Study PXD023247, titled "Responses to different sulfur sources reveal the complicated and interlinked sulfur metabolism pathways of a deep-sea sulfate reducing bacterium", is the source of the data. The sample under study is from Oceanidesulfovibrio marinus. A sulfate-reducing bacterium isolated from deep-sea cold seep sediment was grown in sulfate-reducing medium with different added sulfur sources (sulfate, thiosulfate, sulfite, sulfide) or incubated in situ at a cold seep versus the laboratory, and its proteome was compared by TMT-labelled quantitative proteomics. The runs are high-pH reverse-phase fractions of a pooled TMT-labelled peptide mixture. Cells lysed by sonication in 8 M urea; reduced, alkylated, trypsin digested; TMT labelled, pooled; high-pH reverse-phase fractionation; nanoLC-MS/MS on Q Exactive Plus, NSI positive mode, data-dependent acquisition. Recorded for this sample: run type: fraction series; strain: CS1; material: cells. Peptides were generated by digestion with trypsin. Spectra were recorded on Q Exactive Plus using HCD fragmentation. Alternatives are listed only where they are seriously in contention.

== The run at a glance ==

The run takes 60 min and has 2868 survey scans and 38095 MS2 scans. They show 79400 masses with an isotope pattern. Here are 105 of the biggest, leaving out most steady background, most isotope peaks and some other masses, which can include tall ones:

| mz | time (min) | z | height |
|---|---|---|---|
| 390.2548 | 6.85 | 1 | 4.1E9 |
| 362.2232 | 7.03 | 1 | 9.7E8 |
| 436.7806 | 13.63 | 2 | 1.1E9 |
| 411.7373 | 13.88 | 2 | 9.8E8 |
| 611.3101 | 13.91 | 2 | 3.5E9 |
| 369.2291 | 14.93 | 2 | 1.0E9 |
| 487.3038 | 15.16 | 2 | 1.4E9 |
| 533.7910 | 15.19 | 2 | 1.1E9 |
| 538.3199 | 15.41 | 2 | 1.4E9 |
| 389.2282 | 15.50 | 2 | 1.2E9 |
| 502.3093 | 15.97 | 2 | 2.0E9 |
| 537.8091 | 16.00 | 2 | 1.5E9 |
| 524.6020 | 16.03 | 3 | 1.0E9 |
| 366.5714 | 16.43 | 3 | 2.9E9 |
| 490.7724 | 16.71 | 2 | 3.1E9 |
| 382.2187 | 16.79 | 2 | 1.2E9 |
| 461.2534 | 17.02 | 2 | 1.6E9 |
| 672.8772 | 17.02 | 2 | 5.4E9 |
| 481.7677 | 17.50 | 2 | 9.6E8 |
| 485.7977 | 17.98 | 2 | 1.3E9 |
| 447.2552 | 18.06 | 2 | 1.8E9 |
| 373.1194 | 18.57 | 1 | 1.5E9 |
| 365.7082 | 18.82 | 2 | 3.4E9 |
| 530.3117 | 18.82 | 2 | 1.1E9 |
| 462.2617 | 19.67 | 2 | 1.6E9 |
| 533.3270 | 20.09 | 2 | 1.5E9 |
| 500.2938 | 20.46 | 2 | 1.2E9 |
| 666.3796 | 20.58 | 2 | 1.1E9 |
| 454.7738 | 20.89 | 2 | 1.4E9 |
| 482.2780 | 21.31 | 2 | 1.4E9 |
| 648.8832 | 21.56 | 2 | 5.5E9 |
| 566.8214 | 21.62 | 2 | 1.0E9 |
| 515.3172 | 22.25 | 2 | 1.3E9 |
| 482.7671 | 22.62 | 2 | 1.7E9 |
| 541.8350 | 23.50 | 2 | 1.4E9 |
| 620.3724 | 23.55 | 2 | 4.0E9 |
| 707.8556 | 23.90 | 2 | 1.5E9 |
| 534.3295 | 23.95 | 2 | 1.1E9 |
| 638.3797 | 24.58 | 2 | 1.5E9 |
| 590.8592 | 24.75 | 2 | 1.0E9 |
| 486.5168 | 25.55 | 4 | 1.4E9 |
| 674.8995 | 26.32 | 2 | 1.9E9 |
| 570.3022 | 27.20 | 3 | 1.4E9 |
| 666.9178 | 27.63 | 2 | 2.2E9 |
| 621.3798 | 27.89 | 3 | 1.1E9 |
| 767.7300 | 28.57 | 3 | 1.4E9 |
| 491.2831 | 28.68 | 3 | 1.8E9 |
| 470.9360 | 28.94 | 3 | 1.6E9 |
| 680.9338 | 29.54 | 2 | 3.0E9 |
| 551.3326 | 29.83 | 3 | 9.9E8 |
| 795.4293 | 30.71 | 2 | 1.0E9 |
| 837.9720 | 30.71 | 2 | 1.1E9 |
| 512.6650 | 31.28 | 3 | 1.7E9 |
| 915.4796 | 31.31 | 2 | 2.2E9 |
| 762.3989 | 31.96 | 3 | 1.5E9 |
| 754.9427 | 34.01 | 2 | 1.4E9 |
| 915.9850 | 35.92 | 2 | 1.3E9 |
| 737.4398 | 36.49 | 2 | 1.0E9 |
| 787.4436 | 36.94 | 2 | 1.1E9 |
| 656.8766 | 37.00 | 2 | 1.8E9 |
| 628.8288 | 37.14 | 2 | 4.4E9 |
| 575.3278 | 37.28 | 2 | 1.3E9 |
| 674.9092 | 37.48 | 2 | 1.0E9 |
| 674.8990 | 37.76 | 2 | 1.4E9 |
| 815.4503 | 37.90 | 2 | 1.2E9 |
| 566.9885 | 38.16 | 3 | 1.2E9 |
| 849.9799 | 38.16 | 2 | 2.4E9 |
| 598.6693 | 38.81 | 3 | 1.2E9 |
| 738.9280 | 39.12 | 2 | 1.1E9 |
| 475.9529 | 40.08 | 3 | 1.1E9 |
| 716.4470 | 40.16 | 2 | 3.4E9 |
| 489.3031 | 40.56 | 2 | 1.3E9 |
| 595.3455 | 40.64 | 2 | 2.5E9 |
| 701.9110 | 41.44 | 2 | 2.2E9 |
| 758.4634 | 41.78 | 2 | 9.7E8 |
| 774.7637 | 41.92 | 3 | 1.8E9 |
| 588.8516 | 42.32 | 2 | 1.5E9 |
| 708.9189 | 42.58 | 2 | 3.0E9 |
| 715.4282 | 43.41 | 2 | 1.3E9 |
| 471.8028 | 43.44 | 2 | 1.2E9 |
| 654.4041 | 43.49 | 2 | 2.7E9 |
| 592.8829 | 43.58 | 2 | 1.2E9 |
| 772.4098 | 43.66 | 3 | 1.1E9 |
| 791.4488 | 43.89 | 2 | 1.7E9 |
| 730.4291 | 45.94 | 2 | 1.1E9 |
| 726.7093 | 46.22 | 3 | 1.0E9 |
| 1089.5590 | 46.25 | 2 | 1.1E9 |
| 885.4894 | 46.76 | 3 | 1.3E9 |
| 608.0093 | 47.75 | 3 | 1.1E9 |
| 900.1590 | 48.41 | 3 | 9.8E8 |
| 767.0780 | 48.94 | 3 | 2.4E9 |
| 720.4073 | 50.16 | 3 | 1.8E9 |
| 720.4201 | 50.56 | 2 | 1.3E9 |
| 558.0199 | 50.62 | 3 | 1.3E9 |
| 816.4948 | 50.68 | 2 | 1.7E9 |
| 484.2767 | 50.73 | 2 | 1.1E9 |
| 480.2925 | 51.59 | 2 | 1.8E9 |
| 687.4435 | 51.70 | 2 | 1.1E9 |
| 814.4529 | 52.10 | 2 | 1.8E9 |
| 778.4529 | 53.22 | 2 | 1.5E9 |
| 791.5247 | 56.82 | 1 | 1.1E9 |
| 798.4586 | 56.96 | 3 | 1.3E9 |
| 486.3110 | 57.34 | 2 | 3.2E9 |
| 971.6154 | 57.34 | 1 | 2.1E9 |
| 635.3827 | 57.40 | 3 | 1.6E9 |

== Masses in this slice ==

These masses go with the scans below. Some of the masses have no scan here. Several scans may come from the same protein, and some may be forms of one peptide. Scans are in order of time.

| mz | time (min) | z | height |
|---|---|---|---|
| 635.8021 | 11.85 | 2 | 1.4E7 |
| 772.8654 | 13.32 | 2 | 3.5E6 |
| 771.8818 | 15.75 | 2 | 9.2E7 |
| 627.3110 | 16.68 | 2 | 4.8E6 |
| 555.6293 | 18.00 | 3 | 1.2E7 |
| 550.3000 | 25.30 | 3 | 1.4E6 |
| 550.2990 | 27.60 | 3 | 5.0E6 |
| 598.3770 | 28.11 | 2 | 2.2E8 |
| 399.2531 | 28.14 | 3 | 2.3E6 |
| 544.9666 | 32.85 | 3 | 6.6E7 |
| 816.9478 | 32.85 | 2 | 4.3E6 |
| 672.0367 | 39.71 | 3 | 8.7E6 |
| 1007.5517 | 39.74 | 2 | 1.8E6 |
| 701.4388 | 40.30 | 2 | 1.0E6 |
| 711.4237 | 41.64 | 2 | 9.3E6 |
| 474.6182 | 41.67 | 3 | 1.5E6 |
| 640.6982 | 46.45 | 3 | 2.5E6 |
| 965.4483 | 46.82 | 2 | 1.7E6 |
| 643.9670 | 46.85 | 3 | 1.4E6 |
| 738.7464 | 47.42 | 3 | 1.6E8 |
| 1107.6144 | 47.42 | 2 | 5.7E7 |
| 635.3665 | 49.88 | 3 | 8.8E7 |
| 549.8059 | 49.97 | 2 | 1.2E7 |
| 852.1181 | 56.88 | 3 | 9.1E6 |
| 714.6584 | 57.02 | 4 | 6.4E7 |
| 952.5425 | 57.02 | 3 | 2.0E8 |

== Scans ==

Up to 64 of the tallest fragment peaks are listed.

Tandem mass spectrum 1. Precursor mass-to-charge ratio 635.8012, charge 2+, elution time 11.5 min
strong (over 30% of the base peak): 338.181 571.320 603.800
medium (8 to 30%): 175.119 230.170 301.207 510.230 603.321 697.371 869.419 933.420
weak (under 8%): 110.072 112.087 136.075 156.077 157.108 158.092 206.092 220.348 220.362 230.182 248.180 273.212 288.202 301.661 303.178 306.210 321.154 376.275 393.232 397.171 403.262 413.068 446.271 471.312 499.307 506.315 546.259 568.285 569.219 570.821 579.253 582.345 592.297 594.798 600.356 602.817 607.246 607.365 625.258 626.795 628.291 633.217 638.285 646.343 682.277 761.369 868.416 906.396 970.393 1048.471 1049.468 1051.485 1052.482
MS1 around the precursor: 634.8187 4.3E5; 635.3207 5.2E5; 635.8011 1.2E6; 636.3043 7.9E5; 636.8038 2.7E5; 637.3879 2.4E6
Suggested sequence: (tmt)-APTM(ox)N(deam)GDYR (very high)
Protein: NAD(P)/FAD-dependent oxidoreductase (DQK91_07095, A0A6P1ZLX6)
Ions assigned: 112.09 immonium R-NH3; 136.08 immonium Y; 157.11 y1-H2O; 158.09 y1-NH3; 175.12 y1; 230.17 intact tag; 273.21 a1; 301.21 b1; 321.15 y2-NH3; 338.18 y2; 471.31 a3; 499.31 b3; 510.23 y4; 582.35 b4-CH4SO; 603.80 parent-CH4SO++; 607.25 y5-H2O; 625.26 y5; 626.80 parent-H2O++; 633.22 internal-PTM(ox)N(deam)GD; 646.34 b4; 697.37 b5-CH4SO; 761.37 b5; 869.42 b7-CH4SO; 906.40 y8-CH4SO; 933.42 b7; 970.39 y8

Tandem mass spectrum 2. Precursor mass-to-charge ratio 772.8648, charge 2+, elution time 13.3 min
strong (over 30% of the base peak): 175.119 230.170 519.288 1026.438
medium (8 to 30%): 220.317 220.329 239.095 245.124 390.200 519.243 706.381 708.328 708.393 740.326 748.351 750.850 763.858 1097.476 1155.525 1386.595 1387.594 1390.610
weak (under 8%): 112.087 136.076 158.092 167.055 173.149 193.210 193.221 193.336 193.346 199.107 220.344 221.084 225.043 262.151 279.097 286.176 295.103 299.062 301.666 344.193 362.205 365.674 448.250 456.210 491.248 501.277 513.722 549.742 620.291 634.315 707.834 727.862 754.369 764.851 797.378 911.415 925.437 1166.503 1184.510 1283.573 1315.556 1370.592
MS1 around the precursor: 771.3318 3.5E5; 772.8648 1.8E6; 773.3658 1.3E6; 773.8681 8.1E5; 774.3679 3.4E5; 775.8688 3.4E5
Suggested sequence: (tmt)-C(cam)ETQYDASVSR (very high)
Protein: DUF3391 domain-containing protein (E8L03_13455, A0ABX6NJQ5)
Ions assigned: 112.09 immonium R-NH3; 136.08 immonium Y; 158.09 y1-NH3; 175.12 y1; 230.17 intact tag; 245.12 y2-NH3; 262.15 y2; 279.10 internal-YD; 344.19 y3-NH3; 362.21 a1; 390.20 b1; 448.25 y4; 491.25 a2; 501.28 y5-H2O; 519.24 b2; 519.29 y5; 620.29 b3; 634.32 y6; 748.35 b4; 763.86 parent-H2O++; 797.38 y7; 911.42 b5; 925.44 y8; 1026.44 b6; 1097.48 b7; 1155.53 y10; 1166.50 b8-H2O; 1184.51 b8; 1283.57 b9

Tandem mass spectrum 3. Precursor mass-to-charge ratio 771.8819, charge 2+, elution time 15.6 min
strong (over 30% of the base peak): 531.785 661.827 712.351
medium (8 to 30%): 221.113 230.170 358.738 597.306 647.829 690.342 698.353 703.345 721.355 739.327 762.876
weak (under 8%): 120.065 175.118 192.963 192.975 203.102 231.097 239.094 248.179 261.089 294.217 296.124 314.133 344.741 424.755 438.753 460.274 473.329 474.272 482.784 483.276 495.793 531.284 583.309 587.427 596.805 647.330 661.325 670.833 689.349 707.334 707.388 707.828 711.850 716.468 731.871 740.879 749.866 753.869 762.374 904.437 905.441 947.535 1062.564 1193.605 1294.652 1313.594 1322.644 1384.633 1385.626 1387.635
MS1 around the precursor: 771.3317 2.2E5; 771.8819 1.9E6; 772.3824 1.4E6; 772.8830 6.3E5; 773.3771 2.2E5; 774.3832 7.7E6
Suggested sequence: (tmt)-K(tmt)EC(cam)ADMETT (very high)
Protein: NAD(P)/FAD-dependent oxidoreductase (DQK91_07095, A0A6P1ZLX6)
Ions assigned: 120.07 y1; 203.10 y2-H2O; 221.11 y2; 230.17 intact tag; 231.10 internal-ET; 261.09 internal-ME; 474.27 b4++; 531.79 b5++; 587.43 b1; 597.31 b6++; 661.83 b7++; 703.35 b8-H2O++; 712.35 b8++; 716.47 b2; 762.88 parent-H2O++; 947.54 b4; 1062.56 b5; 1193.61 b6; 1294.65 a7; 1322.64 b7

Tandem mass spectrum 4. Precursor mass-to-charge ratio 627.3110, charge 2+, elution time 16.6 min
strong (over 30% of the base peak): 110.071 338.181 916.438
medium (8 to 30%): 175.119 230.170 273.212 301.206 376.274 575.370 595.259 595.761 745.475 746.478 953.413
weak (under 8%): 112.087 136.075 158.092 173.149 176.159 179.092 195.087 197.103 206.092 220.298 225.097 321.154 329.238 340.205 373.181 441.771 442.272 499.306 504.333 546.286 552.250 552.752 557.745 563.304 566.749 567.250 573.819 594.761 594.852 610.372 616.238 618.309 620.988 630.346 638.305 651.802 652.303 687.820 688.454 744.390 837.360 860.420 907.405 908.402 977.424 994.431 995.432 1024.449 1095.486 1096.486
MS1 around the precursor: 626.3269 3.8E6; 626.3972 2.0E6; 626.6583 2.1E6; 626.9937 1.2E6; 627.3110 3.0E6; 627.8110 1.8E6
Relative to scan 1, this peptide measures about 16.98 Da lighter. Recurring here: scan 1's b1, b3, y1 and y2. Shifted by that mass: that scan's b5 to 744.39, b7 to 916.44, y8 to 953.41.
Suggested sequence: (tmt)-APTMNGDYR (very high)
Protein: NAD(P)/FAD-dependent oxidoreductase (DQK91_07095, A0A6P1ZLX6)
Ions assigned: 112.09 immonium R-NH3; 136.08 immonium Y; 158.09 y1-NH3; 175.12 y1; 230.17 intact tag; 273.21 a1; 301.21 b1; 321.15 y2-NH3; 338.18 y2; 499.31 b3; 616.24 internal-PTMNGD; 618.31 parent-H2O++; 630.35 b4; 744.39 b5; 916.44 b7; 953.41 y8

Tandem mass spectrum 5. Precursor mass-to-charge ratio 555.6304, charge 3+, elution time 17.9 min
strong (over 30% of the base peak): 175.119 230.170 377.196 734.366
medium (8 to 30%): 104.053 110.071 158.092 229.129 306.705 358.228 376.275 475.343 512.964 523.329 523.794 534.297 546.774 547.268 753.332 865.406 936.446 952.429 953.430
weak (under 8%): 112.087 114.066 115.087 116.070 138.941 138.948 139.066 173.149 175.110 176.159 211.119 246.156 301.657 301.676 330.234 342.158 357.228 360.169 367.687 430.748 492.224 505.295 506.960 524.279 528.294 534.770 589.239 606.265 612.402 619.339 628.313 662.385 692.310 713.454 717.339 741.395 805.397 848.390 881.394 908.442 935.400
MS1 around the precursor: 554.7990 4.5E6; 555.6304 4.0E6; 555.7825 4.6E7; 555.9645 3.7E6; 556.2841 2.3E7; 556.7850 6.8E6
Suggested sequence: (tmt)-M(ox)DEAIM(ox)THVK(tmt) (high)
Protein: Cell shape-determining protein MreB (mreB, A0A6P1ZK34)
Ions assigned: 104.05 immonium M; 110.07 immonium H; 230.17 intact tag; 306.71 y3++; 357.23 y4++; 376.28 y1; 430.75 y5++; 475.34 y2; 534.30 parent-CH4SO+++; 612.40 y3; 628.31 b4-CH4SO; 692.31 b4; 713.45 y4; 741.40 b5-CH4SO; 805.40 b5; 952.43 b6
Likely co-fragmented peptide: (tmt)-QFNDMAR [z=2] - 175.12 y1; 246.16 y2; 377.20 y3; 492.22 y4; 505.30 b2; 606.27 y5; 619.34 b3; 734.37 b4; 753.33 y6; 865.41 b5; 936.45 b6

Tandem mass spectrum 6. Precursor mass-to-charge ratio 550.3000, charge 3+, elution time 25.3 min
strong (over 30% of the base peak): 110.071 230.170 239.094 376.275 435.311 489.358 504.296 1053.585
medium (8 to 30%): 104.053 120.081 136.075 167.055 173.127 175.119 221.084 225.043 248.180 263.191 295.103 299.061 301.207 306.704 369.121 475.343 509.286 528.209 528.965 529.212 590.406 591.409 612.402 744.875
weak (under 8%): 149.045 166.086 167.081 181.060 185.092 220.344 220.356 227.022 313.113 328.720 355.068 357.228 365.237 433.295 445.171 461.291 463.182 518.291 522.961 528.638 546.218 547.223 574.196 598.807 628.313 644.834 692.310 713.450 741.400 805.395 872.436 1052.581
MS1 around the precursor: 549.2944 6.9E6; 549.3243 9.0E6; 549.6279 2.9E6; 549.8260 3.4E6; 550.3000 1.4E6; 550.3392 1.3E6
Relative to scan 5, this peptide measures about 15.99 Da lighter. Recurring here: scan 5's b4, b5, y1, y2, y3, y3++, y4 and y4++.
Suggested sequence: (tmt)-M(ox)DEAIMTHVK(tmt) (very high)
Protein: Cell shape-determining protein MreB (mreB, A0A6P1ZK34)
Ions assigned: 104.05 immonium M; 110.07 immonium H; 230.17 intact tag; 306.70 y3++; 357.23 y4++; 376.28 y1; 475.34 y2; 528.97 parent-CH4SO+++; 612.40 y3; 628.31 b4-CH4SO; 692.31 b4; 713.45 y4; 741.40 b5-CH4SO; 805.40 b5; 872.44 b6-CH4SO

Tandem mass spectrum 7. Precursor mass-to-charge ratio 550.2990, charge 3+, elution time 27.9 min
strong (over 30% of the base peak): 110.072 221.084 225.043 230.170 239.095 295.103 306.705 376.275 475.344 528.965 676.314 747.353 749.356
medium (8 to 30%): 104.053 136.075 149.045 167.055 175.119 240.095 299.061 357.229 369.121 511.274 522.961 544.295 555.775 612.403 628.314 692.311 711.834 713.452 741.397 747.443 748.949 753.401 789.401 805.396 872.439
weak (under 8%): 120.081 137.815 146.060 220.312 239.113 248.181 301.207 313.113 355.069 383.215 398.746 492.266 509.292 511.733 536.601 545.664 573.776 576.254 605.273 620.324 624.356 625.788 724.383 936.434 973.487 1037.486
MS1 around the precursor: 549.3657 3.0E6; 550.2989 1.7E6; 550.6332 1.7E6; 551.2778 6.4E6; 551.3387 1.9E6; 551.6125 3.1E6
Same precursor as scan 6, but 3 min later. A modification may sit on another residue here, which would move the fragments between the two sites. The peaks in common include that scan's y1, y2, y3, y3++, y4 and y4++.
Suggested sequence: (tmt)-MDEAIM(ox)THVK(tmt) (high)
Protein: Cell shape-determining protein MreB (mreB, A0A6P1ZK34)
Ions assigned: 104.05 immonium M; 110.07 immonium H; 230.17 intact tag; 306.71 y3++; 357.23 y4++; 376.28 y1; 475.34 y2; 528.97 parent-CH4SO+++; 544.30 parent-H2O+++; 605.27 b3; 612.40 y3; 676.31 b4; 713.45 y4; 789.40 b5; 872.44 b6-CH4SO; 936.43 b6; 973.49 b7-CH4SO; 1037.49 b7

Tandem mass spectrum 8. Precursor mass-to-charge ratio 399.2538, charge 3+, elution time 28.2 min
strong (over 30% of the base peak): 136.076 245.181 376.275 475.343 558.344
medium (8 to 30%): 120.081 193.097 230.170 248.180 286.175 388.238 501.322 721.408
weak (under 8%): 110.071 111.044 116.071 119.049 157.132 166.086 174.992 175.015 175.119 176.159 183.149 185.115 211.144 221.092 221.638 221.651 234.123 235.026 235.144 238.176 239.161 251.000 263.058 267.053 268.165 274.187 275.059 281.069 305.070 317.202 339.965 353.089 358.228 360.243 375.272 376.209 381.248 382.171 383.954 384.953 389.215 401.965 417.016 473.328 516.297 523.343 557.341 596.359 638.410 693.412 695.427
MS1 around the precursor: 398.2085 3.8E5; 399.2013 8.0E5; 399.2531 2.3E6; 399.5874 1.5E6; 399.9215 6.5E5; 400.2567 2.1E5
Suggested sequence: (tmt)-SAIGYVK(tmt) (very high)
Protein: NAD(P)/FAD-dependent oxidoreductase (DQK91_07095, A0A6P1ZLX6)
Ions assigned: 136.08 immonium Y; 193.10 internal-GY-CO; 221.09 internal-GY; 230.17 intact tag; 238.18 y2++; 317.20 b1; 360.24 a2; 376.28 y1; 388.24 b2; 473.33 a3; 475.34 y2; 501.32 b3; 558.34 b4; 638.41 y3; 693.41 a5; 695.43 y4; 721.41 b5

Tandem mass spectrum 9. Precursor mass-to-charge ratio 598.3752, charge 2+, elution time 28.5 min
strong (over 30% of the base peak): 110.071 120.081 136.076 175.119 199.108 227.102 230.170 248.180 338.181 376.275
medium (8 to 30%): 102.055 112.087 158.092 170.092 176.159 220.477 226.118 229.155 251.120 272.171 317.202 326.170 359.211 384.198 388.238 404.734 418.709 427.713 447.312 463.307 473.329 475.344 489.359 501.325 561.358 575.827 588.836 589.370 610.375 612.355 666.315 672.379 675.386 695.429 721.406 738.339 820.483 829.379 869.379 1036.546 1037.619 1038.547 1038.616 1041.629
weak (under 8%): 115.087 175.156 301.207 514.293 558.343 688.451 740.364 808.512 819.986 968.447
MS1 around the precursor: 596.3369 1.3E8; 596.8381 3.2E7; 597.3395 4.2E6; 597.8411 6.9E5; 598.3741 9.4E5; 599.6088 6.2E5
The same neutral mass as scan 8, in a different charge state and at about the same time. Shared peaks include that scan's b1, b2, b3, b4, b5, y1, y2 and y4.
Suggested sequence: (tmt)-SAIGYVK(tmt) (very high)
Protein: NAD(P)/FAD-dependent oxidoreductase (DQK91_07095, A0A6P1ZLX6)
Ions assigned: 136.08 immonium Y; 230.17 intact tag; 317.20 b1; 376.28 y1; 388.24 b2; 473.33 a3; 475.34 y2; 501.33 b3; 558.34 b4; 589.37 parent-H2O++; 695.43 y4; 721.41 b5; 808.51 y5; 820.48 b6

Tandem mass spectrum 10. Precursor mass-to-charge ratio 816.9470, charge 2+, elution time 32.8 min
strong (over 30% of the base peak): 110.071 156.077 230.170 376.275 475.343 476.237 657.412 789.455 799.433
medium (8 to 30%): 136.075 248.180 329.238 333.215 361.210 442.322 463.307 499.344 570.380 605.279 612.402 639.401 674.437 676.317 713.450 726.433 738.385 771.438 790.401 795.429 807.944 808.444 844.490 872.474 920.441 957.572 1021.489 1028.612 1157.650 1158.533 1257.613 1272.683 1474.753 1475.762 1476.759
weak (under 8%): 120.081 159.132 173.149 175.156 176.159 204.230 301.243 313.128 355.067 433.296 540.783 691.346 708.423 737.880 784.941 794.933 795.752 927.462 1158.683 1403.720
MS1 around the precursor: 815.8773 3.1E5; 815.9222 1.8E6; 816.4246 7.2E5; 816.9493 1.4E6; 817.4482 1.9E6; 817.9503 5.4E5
Compared with scan 7, the neutral mass is about 16.00 Da lighter. The peaks in common include that scan's b3, b4, y1, y2, y3 and y4. Moved by the same mass: scan 7's b6 to 920.44, b7 to 1021.49.
Suggested sequence: (tmt)-MDEAIMTHVK(tmt) (very high)
Protein: Cell shape-determining protein MreB (mreB, A0A6P1ZK34)
Ions assigned: 110.07 immonium H; 230.17 intact tag; 333.22 a1; 361.21 b1; 376.28 y1; 475.34 y2; 476.24 b2; 605.28 b3; 612.40 y3; 676.32 b4; 713.45 y4; 807.94 parent-H2O++; 808.44 parent-H2O++ isotope; 844.49 y5; 920.44 b6; 957.57 y6; 1021.49 b7; 1028.61 y7; 1157.65 y8; 1257.61 b9; 1272.68 y9

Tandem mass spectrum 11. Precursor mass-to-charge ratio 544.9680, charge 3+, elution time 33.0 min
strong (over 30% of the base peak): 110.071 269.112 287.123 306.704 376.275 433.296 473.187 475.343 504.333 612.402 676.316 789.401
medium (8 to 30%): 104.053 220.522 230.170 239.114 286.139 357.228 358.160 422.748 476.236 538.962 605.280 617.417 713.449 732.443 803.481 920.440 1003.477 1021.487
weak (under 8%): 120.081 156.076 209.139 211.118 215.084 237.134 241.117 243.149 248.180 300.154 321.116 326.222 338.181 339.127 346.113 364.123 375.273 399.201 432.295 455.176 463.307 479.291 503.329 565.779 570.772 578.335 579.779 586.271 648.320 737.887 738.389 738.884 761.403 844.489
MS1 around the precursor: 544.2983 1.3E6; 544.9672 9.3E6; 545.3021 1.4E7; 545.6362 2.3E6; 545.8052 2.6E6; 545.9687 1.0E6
The same neutral mass as scan 10, in a different charge state and at about the same time. Shared peaks include that scan's b4, b6, b7, y1, y2, y3, y4 and y5.
Suggested sequence: (tmt)-MDEAIMTHVK(tmt) (very high)
Protein: Cell shape-determining protein MreB (mreB, A0A6P1ZK34)
Ions assigned: 104.05 immonium M; 110.07 immonium H; 209.14 internal-HV-CO; 211.12 internal-TH-CO; 230.17 intact tag; 237.13 internal-HV; 239.11 internal-TH; 306.70 y3++; 338.18 internal-THV; 357.23 y4++; 376.28 y1; 422.75 y5++; 475.34 y2; 476.24 b2; 479.29 y6++; 538.96 parent-H2O+++; 570.77 b8-H2O++; 579.78 b8++; 605.28 b3; 612.40 y3; 648.32 a4; 676.32 b4; 713.45 y4; 761.40 a5; 789.40 b5; 844.49 y5; 920.44 b6; 1003.48 b7-H2O; 1021.49 b7

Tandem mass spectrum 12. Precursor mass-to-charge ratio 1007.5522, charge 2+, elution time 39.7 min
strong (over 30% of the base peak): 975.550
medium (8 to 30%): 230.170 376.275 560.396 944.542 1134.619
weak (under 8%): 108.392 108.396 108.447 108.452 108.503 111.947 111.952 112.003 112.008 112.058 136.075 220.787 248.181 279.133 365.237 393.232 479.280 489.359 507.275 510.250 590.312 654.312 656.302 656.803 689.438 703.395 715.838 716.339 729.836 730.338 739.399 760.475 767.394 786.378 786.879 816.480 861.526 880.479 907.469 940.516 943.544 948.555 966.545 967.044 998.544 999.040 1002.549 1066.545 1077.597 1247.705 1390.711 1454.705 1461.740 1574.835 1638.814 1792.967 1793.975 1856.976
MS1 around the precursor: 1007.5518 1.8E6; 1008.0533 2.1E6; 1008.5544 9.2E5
Suggested sequence: (tmt)-YNM(ox)LIGESTAEAIK(tmt) (very high)
Protein: Cell shape-determining protein MreB (mreB, A0A6P1ZK34)
Ions assigned: 136.08 immonium Y; 230.17 intact tag; 365.24 a1; 376.28 y1; 393.23 b1; 479.28 a2; 489.36 y2; 507.28 b2; 560.40 y3; 590.31 b3-CH4SO; 654.31 b3; 689.44 y4; 703.40 b4-CH4SO; 739.40 a4; 760.48 y5; 767.39 b4; 816.48 b5-CH4SO; 861.53 y6; 880.48 b5; 948.56 y7; 975.55 parent-CH4SO++; 998.54 parent-H2O++; 999.04 parent-NH3++; 1002.55 b7-CH4SO; 1066.55 b7; 1077.60 y8; 1134.62 y9; 1247.71 y10; 1390.71 b11-CH4SO; 1454.71 b11; 1461.74 b12-CH4SO; 1638.81 b13

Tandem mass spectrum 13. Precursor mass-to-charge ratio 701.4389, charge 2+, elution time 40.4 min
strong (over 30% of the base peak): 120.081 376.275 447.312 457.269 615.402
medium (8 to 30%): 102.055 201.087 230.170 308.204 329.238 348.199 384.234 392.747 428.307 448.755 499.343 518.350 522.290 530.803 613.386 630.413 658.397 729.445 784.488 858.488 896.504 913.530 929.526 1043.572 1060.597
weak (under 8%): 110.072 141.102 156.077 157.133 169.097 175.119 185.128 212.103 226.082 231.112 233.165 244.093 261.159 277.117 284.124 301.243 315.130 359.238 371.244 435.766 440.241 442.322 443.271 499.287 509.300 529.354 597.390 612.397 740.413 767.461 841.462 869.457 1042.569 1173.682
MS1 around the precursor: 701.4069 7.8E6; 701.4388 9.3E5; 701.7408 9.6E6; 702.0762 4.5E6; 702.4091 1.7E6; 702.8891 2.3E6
Suggested sequence: not identified

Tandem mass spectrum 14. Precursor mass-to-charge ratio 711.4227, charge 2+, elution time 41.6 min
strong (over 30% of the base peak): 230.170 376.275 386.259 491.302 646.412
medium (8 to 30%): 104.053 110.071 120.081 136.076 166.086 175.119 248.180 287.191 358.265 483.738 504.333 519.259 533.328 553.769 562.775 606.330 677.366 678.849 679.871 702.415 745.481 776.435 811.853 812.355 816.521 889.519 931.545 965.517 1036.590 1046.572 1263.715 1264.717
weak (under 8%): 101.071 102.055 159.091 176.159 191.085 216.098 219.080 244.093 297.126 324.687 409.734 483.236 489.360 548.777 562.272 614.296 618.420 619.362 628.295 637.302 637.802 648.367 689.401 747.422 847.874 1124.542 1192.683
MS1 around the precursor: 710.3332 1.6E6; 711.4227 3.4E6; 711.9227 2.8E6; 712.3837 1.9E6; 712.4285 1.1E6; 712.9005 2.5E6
Suggested sequence: (tmt)-GVFLVADDK(tmt) (very high)
Protein: NAD(P)/FAD-dependent oxidoreductase (DQK91_07095, A0A6P1ZLX6)
Ions assigned: 120.08 immonium F; 230.17 intact tag; 287.19 b1; 358.27 a2; 376.28 y1; 386.26 b2; 491.30 y2; 533.33 b3; 606.33 y3; 618.42 a4; 646.41 b4; 677.37 y4; 702.42 parent-H2O++; 745.48 b5; 776.44 y5; 816.52 b6; 889.52 y6; 931.55 b7; 1036.59 y7; 1046.57 b8

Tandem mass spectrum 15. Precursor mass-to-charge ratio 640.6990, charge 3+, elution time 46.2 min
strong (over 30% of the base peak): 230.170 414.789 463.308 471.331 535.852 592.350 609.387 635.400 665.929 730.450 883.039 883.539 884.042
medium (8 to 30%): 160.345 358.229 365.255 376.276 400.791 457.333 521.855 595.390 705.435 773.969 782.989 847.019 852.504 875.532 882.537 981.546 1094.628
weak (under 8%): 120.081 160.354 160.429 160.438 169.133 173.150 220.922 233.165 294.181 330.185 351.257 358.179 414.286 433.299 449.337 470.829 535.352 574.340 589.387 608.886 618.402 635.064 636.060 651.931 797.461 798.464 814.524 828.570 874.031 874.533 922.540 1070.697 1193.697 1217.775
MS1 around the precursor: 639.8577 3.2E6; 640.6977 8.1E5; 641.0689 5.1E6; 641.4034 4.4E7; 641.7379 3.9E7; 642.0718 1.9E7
Suggested sequence: (tmt)-TM(ox)LDEASIPVLEK(tmt) (low); or (tmt)-NGFSRPPQTLSEK(tmt) selected as M+1 (very low)
The evidence is split between these peptides.
Protein: NAD(P)/FAD-dependent oxidoreductase (DQK91_07095, A0A6P1ZLX6), if the peptide is right
Ions assigned, taking the likeliest candidate: 230.17 intact tag; 376.28 y1; 618.40 y3; 814.52 y5

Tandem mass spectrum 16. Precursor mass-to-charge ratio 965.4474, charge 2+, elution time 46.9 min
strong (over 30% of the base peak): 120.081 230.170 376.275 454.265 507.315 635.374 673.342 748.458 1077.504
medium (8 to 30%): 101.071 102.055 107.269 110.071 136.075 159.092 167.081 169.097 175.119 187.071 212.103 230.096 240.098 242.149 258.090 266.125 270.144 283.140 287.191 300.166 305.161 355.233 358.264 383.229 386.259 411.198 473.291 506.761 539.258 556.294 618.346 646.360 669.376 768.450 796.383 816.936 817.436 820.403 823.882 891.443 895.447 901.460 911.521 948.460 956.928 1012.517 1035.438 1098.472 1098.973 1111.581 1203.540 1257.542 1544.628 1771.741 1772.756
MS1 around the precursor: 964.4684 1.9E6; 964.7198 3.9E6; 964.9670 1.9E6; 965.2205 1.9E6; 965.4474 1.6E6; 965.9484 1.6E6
Suggested sequence: (tmt)-GVSYC(cam)VSC(cam)DGFFFR (very high)
Protein: NAD(P)/FAD-dependent oxidoreductase (DQK91_07095, A0A6P1ZLX6)
Ions assigned: 120.08 immonium F; 136.08 immonium Y; 175.12 y1; 230.17 intact tag; 287.19 b1; 305.16 y2-NH3; 358.26 a2; 386.26 b2; 473.29 b3; 618.35 b4-H2O; 673.34 y5; 796.38 b5; 895.45 b6; 956.93 parent-NH3++; 1035.44 y8; 1257.54 b9; 1544.63 y12

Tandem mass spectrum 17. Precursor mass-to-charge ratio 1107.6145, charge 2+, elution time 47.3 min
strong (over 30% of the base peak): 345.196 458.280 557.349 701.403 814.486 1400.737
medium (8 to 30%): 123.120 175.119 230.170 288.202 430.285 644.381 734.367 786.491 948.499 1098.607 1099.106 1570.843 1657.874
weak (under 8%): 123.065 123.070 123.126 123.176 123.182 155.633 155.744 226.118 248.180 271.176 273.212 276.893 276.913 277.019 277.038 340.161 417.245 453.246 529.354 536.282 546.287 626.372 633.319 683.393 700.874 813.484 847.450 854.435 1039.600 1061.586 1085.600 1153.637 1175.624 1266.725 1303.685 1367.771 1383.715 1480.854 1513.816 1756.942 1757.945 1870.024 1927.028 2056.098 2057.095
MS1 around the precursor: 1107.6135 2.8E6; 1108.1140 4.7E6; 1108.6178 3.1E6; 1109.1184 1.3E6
Suggested sequence: (tmt)-DLVSGIPQNITITSEEIR (very high)
Protein: Cell shape-determining protein MreB (mreB, A0A6P1ZK34)
Ions assigned: 175.12 y1; 226.12 internal-PQ; 230.17 intact tag; 271.18 y2-NH3; 288.20 y2; 340.16 internal-PQN; 345.20 b1; 417.25 y3; 430.29 a2; 453.25 internal-IPQN; 458.28 b2; 529.35 a3; 546.29 y4; 557.35 b3; 626.37 b4-H2O; 633.32 y5; 644.38 b4; 683.39 b5-H2O; 700.87 y12++; 701.40 b5; 734.37 y6; 786.49 a6; 814.49 b6; 847.45 y7; 948.50 y8; 1039.60 b8; 1061.59 y9; 1098.61 parent-H2O++; 1099.11 parent-NH3++; 1153.64 b9; 1175.62 y10; 1266.73 b10; 1303.69 y11; 1367.77 b11; 1383.72 y12-NH3; 1400.74 y12; 1480.85 b12; 1513.82 y13; 1570.84 y14; 1657.87 y15; 1756.94 y16; 1757.95 y16 isotope; 1870.02 y17; 1927.03 b16

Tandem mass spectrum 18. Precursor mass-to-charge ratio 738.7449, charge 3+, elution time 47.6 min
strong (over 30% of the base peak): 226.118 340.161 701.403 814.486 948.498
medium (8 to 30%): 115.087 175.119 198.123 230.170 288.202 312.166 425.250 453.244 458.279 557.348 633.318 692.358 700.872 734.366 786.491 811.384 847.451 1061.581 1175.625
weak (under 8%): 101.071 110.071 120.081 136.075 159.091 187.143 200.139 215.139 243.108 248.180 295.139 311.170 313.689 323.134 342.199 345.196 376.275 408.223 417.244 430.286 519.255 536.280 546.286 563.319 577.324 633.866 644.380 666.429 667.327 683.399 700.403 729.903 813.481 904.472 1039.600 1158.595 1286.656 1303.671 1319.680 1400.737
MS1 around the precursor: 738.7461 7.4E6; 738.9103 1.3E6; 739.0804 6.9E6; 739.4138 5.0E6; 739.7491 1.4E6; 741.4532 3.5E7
The same neutral mass as scan 17, in a different charge state and at about the same time. Recurring here: that scan's y6, y7, y8, y9, y10, y11, y12 and y12++.
Suggested sequence: (tmt)-DLVSGIPQNITITSEEIR (very high)
Protein: Cell shape-determining protein MreB (mreB, A0A6P1ZK34)
Ions assigned: 101.07 immonium Q; 175.12 y1; 187.14 internal-IT-CO; 198.12 internal-PQ-CO; 215.14 internal-IT; 226.12 internal-PQ; 230.17 intact tag; 243.11 internal-QN; 288.20 y2; 340.16 internal-PQN; 345.20 b1; 417.24 y3; 430.29 a2; 453.24 internal-IPQN; 458.28 b2; 546.29 y4; 557.35 b3; 633.32 y5; 644.38 b4; 692.36 y12-NH3++; 700.87 y12++; 701.40 b5; 734.37 y6; 786.49 a6; 814.49 b6; 847.45 y7; 948.50 y8; 1039.60 b8; 1061.58 y9; 1158.60 y10-NH3; 1175.63 y10; 1286.66 y11-NH3; 1303.67 y11; 1400.74 y12

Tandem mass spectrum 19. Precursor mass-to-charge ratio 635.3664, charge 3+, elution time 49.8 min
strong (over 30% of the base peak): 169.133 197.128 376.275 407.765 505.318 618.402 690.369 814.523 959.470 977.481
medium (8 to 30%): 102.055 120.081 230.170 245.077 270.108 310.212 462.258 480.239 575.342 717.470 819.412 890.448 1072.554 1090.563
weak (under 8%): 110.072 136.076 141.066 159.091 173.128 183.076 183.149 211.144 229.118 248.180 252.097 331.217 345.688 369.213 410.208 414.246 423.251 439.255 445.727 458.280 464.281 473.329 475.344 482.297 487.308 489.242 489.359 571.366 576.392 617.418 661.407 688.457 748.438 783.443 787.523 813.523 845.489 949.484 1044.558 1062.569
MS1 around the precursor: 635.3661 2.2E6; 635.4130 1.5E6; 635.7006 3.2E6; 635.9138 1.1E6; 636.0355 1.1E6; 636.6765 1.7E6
Suggested sequence: (tmt)-TMLDEASIPVLEK(tmt) (very high)
Protein: NAD(P)/FAD-dependent oxidoreductase (DQK91_07095, A0A6P1ZLX6)
Ions assigned: 102.06 immonium E; 169.13 internal-PV-CO; 183.15 internal-IP-CO; 197.13 internal-PV; 211.14 internal-IP; 229.12 internal-LD; 230.17 intact tag; 245.08 internal-DE; 310.21 internal-IPV; 331.22 b1; 369.21 internal-ASIP; 376.28 y1; 407.77 y5++; 439.26 internal-PVLE; 462.26 b2; 487.31 y2-H2O; 505.32 y2; 575.34 b3; 618.40 y3; 690.37 b4; 717.47 y4; 814.52 y5; 819.41 b5; 890.45 b6; 949.48 a7; 959.47 b7-H2O; 977.48 b7; 1062.57 a8; 1072.55 b8-H2O; 1090.56 b8

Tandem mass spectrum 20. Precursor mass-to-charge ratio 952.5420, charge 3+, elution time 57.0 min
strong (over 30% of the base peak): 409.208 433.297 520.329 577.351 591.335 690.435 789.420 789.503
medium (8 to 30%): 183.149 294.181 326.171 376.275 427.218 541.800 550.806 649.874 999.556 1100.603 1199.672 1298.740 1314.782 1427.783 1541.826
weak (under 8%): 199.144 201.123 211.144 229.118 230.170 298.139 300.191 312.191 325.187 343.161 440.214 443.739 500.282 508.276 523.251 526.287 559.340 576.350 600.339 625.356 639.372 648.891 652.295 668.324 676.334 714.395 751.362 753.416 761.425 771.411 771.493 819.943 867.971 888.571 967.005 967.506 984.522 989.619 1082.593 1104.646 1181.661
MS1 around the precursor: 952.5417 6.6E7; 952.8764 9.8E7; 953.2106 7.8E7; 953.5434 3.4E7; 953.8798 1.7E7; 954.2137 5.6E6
Suggested sequence: (tmt)-EETSLPITVVENPLDTVVLGSGK(tmt) (very high)
Protein: Cell shape-determining protein MreB (mreB, A0A6P1ZK34)
Ions assigned: 183.15 internal-LP-CO; 199.14 internal-VV; 201.12 internal-SL; 211.14 internal-LP; 229.12 internal-VE; 230.17 intact tag; 294.18 internal-PIT-H2O; 300.19 internal-TVV; 312.19 internal-PIT; 325.19 internal-NPL; 326.17 internal-PLD; 343.16 internal-VEN; 376.28 y1; 427.22 internal-PLDT; 433.30 y2; 440.21 internal-VENP; 520.33 y3; 526.29 internal-PLDTV; 559.34 y4-H2O; 577.35 y4; 625.36 internal-PLDTVV; 639.37 internal-PITVVE; 648.89 y11-H2O++; 676.33 b4; 690.44 y5; 761.43 a5; 771.41 b5-H2O; 771.49 y6-H2O; 789.42 b5; 789.50 y6; 888.57 y7; 989.62 y8; 999.56 b7; 1082.59 b8-H2O; 1100.60 b8; 1104.65 y9; 1181.66 b9-H2O; 1199.67 b9; 1298.74 b10; 1314.78 y11; 1427.78 b11; 1541.83 b12

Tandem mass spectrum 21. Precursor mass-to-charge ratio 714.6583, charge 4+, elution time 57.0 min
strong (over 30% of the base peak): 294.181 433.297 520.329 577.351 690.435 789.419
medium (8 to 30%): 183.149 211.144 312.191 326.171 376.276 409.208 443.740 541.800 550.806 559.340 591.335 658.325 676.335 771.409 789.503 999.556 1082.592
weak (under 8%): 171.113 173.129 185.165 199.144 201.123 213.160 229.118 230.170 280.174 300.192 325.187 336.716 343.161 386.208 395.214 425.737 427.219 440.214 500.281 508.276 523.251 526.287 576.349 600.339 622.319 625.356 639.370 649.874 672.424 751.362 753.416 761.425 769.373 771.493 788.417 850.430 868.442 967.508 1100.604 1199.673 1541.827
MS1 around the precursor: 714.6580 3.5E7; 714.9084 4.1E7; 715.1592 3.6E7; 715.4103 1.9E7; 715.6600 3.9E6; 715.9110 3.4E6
Same neutral mass as scan 20, in a different charge state and at about the same time. The peaks in common include that scan's b9, b12, y1, y2, y3, y4, y5 and y6.
Suggested sequence: (tmt)-EETSLPITVVENPLDTVVLGSGK(tmt) (very high)
Protein: Cell shape-determining protein MreB (mreB, A0A6P1ZK34)
Ions assigned: 171.11 internal-LG; 173.13 internal-SL-CO; 183.15 internal-LP-CO; 185.17 internal-VL-CO; 199.14 internal-VV; 201.12 internal-SL; 211.14 internal-LP; 213.16 internal-VL; 229.12 internal-VE; 230.17 intact tag; 280.17 y4-H2O++; 294.18 internal-PIT-H2O; 300.19 internal-TVV; 312.19 internal-PIT; 325.19 internal-NPL; 326.17 internal-PLD; 336.72 y5-H2O++; 343.16 internal-VEN; 376.28 y1; 427.22 internal-PLDT; 433.30 y2; 440.21 internal-VENP; 520.33 y3; 526.29 internal-PLDTV; 559.34 y4-H2O; 577.35 y4; 625.36 internal-PLDTVV; 639.37 internal-PITVVE; 658.33 b4-H2O; 672.42 y5-H2O; 676.34 b4; 690.44 y5; 761.43 a5; 771.41 b5-H2O; 771.49 y6-H2O; 789.42 b5; 789.50 y6; 999.56 b7; 1082.59 b8-H2O; 1100.60 b8; 1199.67 b9; 1541.83 b12

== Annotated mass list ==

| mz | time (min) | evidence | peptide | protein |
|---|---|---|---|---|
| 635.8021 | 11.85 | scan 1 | (tmt)-APTM(ox)N(deam)GDYR | NAD(P)/FAD-dependent oxidoreductase (A0A6P1ZLX6) |
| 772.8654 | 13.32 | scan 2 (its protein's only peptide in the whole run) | (tmt)-C(cam)ETQYDASVSR | DUF3391 domain-containing protein (A0ABX6NJQ5) (rests on one peptide) |
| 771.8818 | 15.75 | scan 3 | (tmt)-K(tmt)EC(cam)ADMETT | NAD(P)/FAD-dependent oxidoreductase (A0A6P1ZLX6) |
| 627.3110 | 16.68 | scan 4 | (tmt)-APTMNGDYR | NAD(P)/FAD-dependent oxidoreductase (A0A6P1ZLX6) |
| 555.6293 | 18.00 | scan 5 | (tmt)-M(ox)DEAIM(ox)THVK(tmt) | mreB |
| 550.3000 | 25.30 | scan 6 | (tmt)-M(ox)DEAIMTHVK(tmt) | mreB |
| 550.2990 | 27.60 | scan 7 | (tmt)-MDEAIM(ox)THVK(tmt) | mreB |
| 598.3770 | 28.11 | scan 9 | (tmt)-SAIGYVK(tmt) | NAD(P)/FAD-dependent oxidoreductase (A0A6P1ZLX6) |
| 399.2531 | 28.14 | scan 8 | (tmt)-SAIGYVK(tmt) | NAD(P)/FAD-dependent oxidoreductase (A0A6P1ZLX6) |
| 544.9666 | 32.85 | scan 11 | (tmt)-MDEAIMTHVK(tmt) | mreB |
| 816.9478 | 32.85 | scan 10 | (tmt)-MDEAIMTHVK(tmt) | mreB |
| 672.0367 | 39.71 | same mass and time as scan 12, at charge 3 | (tmt)-YNM(ox)LIGESTAEAIK(tmt) | mreB |
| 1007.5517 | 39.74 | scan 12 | (tmt)-YNM(ox)LIGESTAEAIK(tmt) | mreB |
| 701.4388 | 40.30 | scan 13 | unassigned | - |
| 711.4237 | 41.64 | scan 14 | (tmt)-GVFLVADDK(tmt) | NAD(P)/FAD-dependent oxidoreductase (A0A6P1ZLX6) |
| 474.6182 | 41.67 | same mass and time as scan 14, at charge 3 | (tmt)-GVFLVADDK(tmt) | NAD(P)/FAD-dependent oxidoreductase (A0A6P1ZLX6) |
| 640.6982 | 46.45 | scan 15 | (tmt)-TM(ox)LDEASIPVLEK(tmt) (only a guess) | NAD(P)/FAD-dependent oxidoreductase (A0A6P1ZLX6), if the peptide is right |
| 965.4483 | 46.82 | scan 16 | (tmt)-GVSYC(cam)VSC(cam)DGFFFR | NAD(P)/FAD-dependent oxidoreductase (A0A6P1ZLX6) |
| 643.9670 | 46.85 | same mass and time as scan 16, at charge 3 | (tmt)-GVSYC(cam)VSC(cam)DGFFFR | NAD(P)/FAD-dependent oxidoreductase (A0A6P1ZLX6) |
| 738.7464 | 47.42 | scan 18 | (tmt)-DLVSGIPQNITITSEEIR | mreB |
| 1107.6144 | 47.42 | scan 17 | (tmt)-DLVSGIPQNITITSEEIR | mreB |
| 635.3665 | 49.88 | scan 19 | (tmt)-TMLDEASIPVLEK(tmt) | NAD(P)/FAD-dependent oxidoreductase (A0A6P1ZLX6) |
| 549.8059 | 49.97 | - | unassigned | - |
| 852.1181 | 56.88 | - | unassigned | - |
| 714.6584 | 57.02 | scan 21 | (tmt)-EETSLPITVVENPLDTVVLGSGK(tmt) | mreB |
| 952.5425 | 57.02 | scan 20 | (tmt)-EETSLPITVVENPLDTVVLGSGK(tmt) | mreB |

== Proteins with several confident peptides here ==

- Scans 1, 3, 4, 8, 9, 14, 16 and 19: 6 peptides of NAD(P)/FAD-dependent oxidoreductase (DQK91_07095, A0A6P1ZLX6). These scans cover residues 127-140, 175-196, 245-253 and 287-302 of its 302 residues. Scan 15 may belong here too.
- Scans 5, 6, 7, 10, 11, 12, 17, 18, 20 and 21: 4 peptides of Cell shape-determining protein MreB (mreB, A0A6P1ZK34). These scans cover residues 195-204, 207-220, 240-257 and 309-331 of its 345 residues.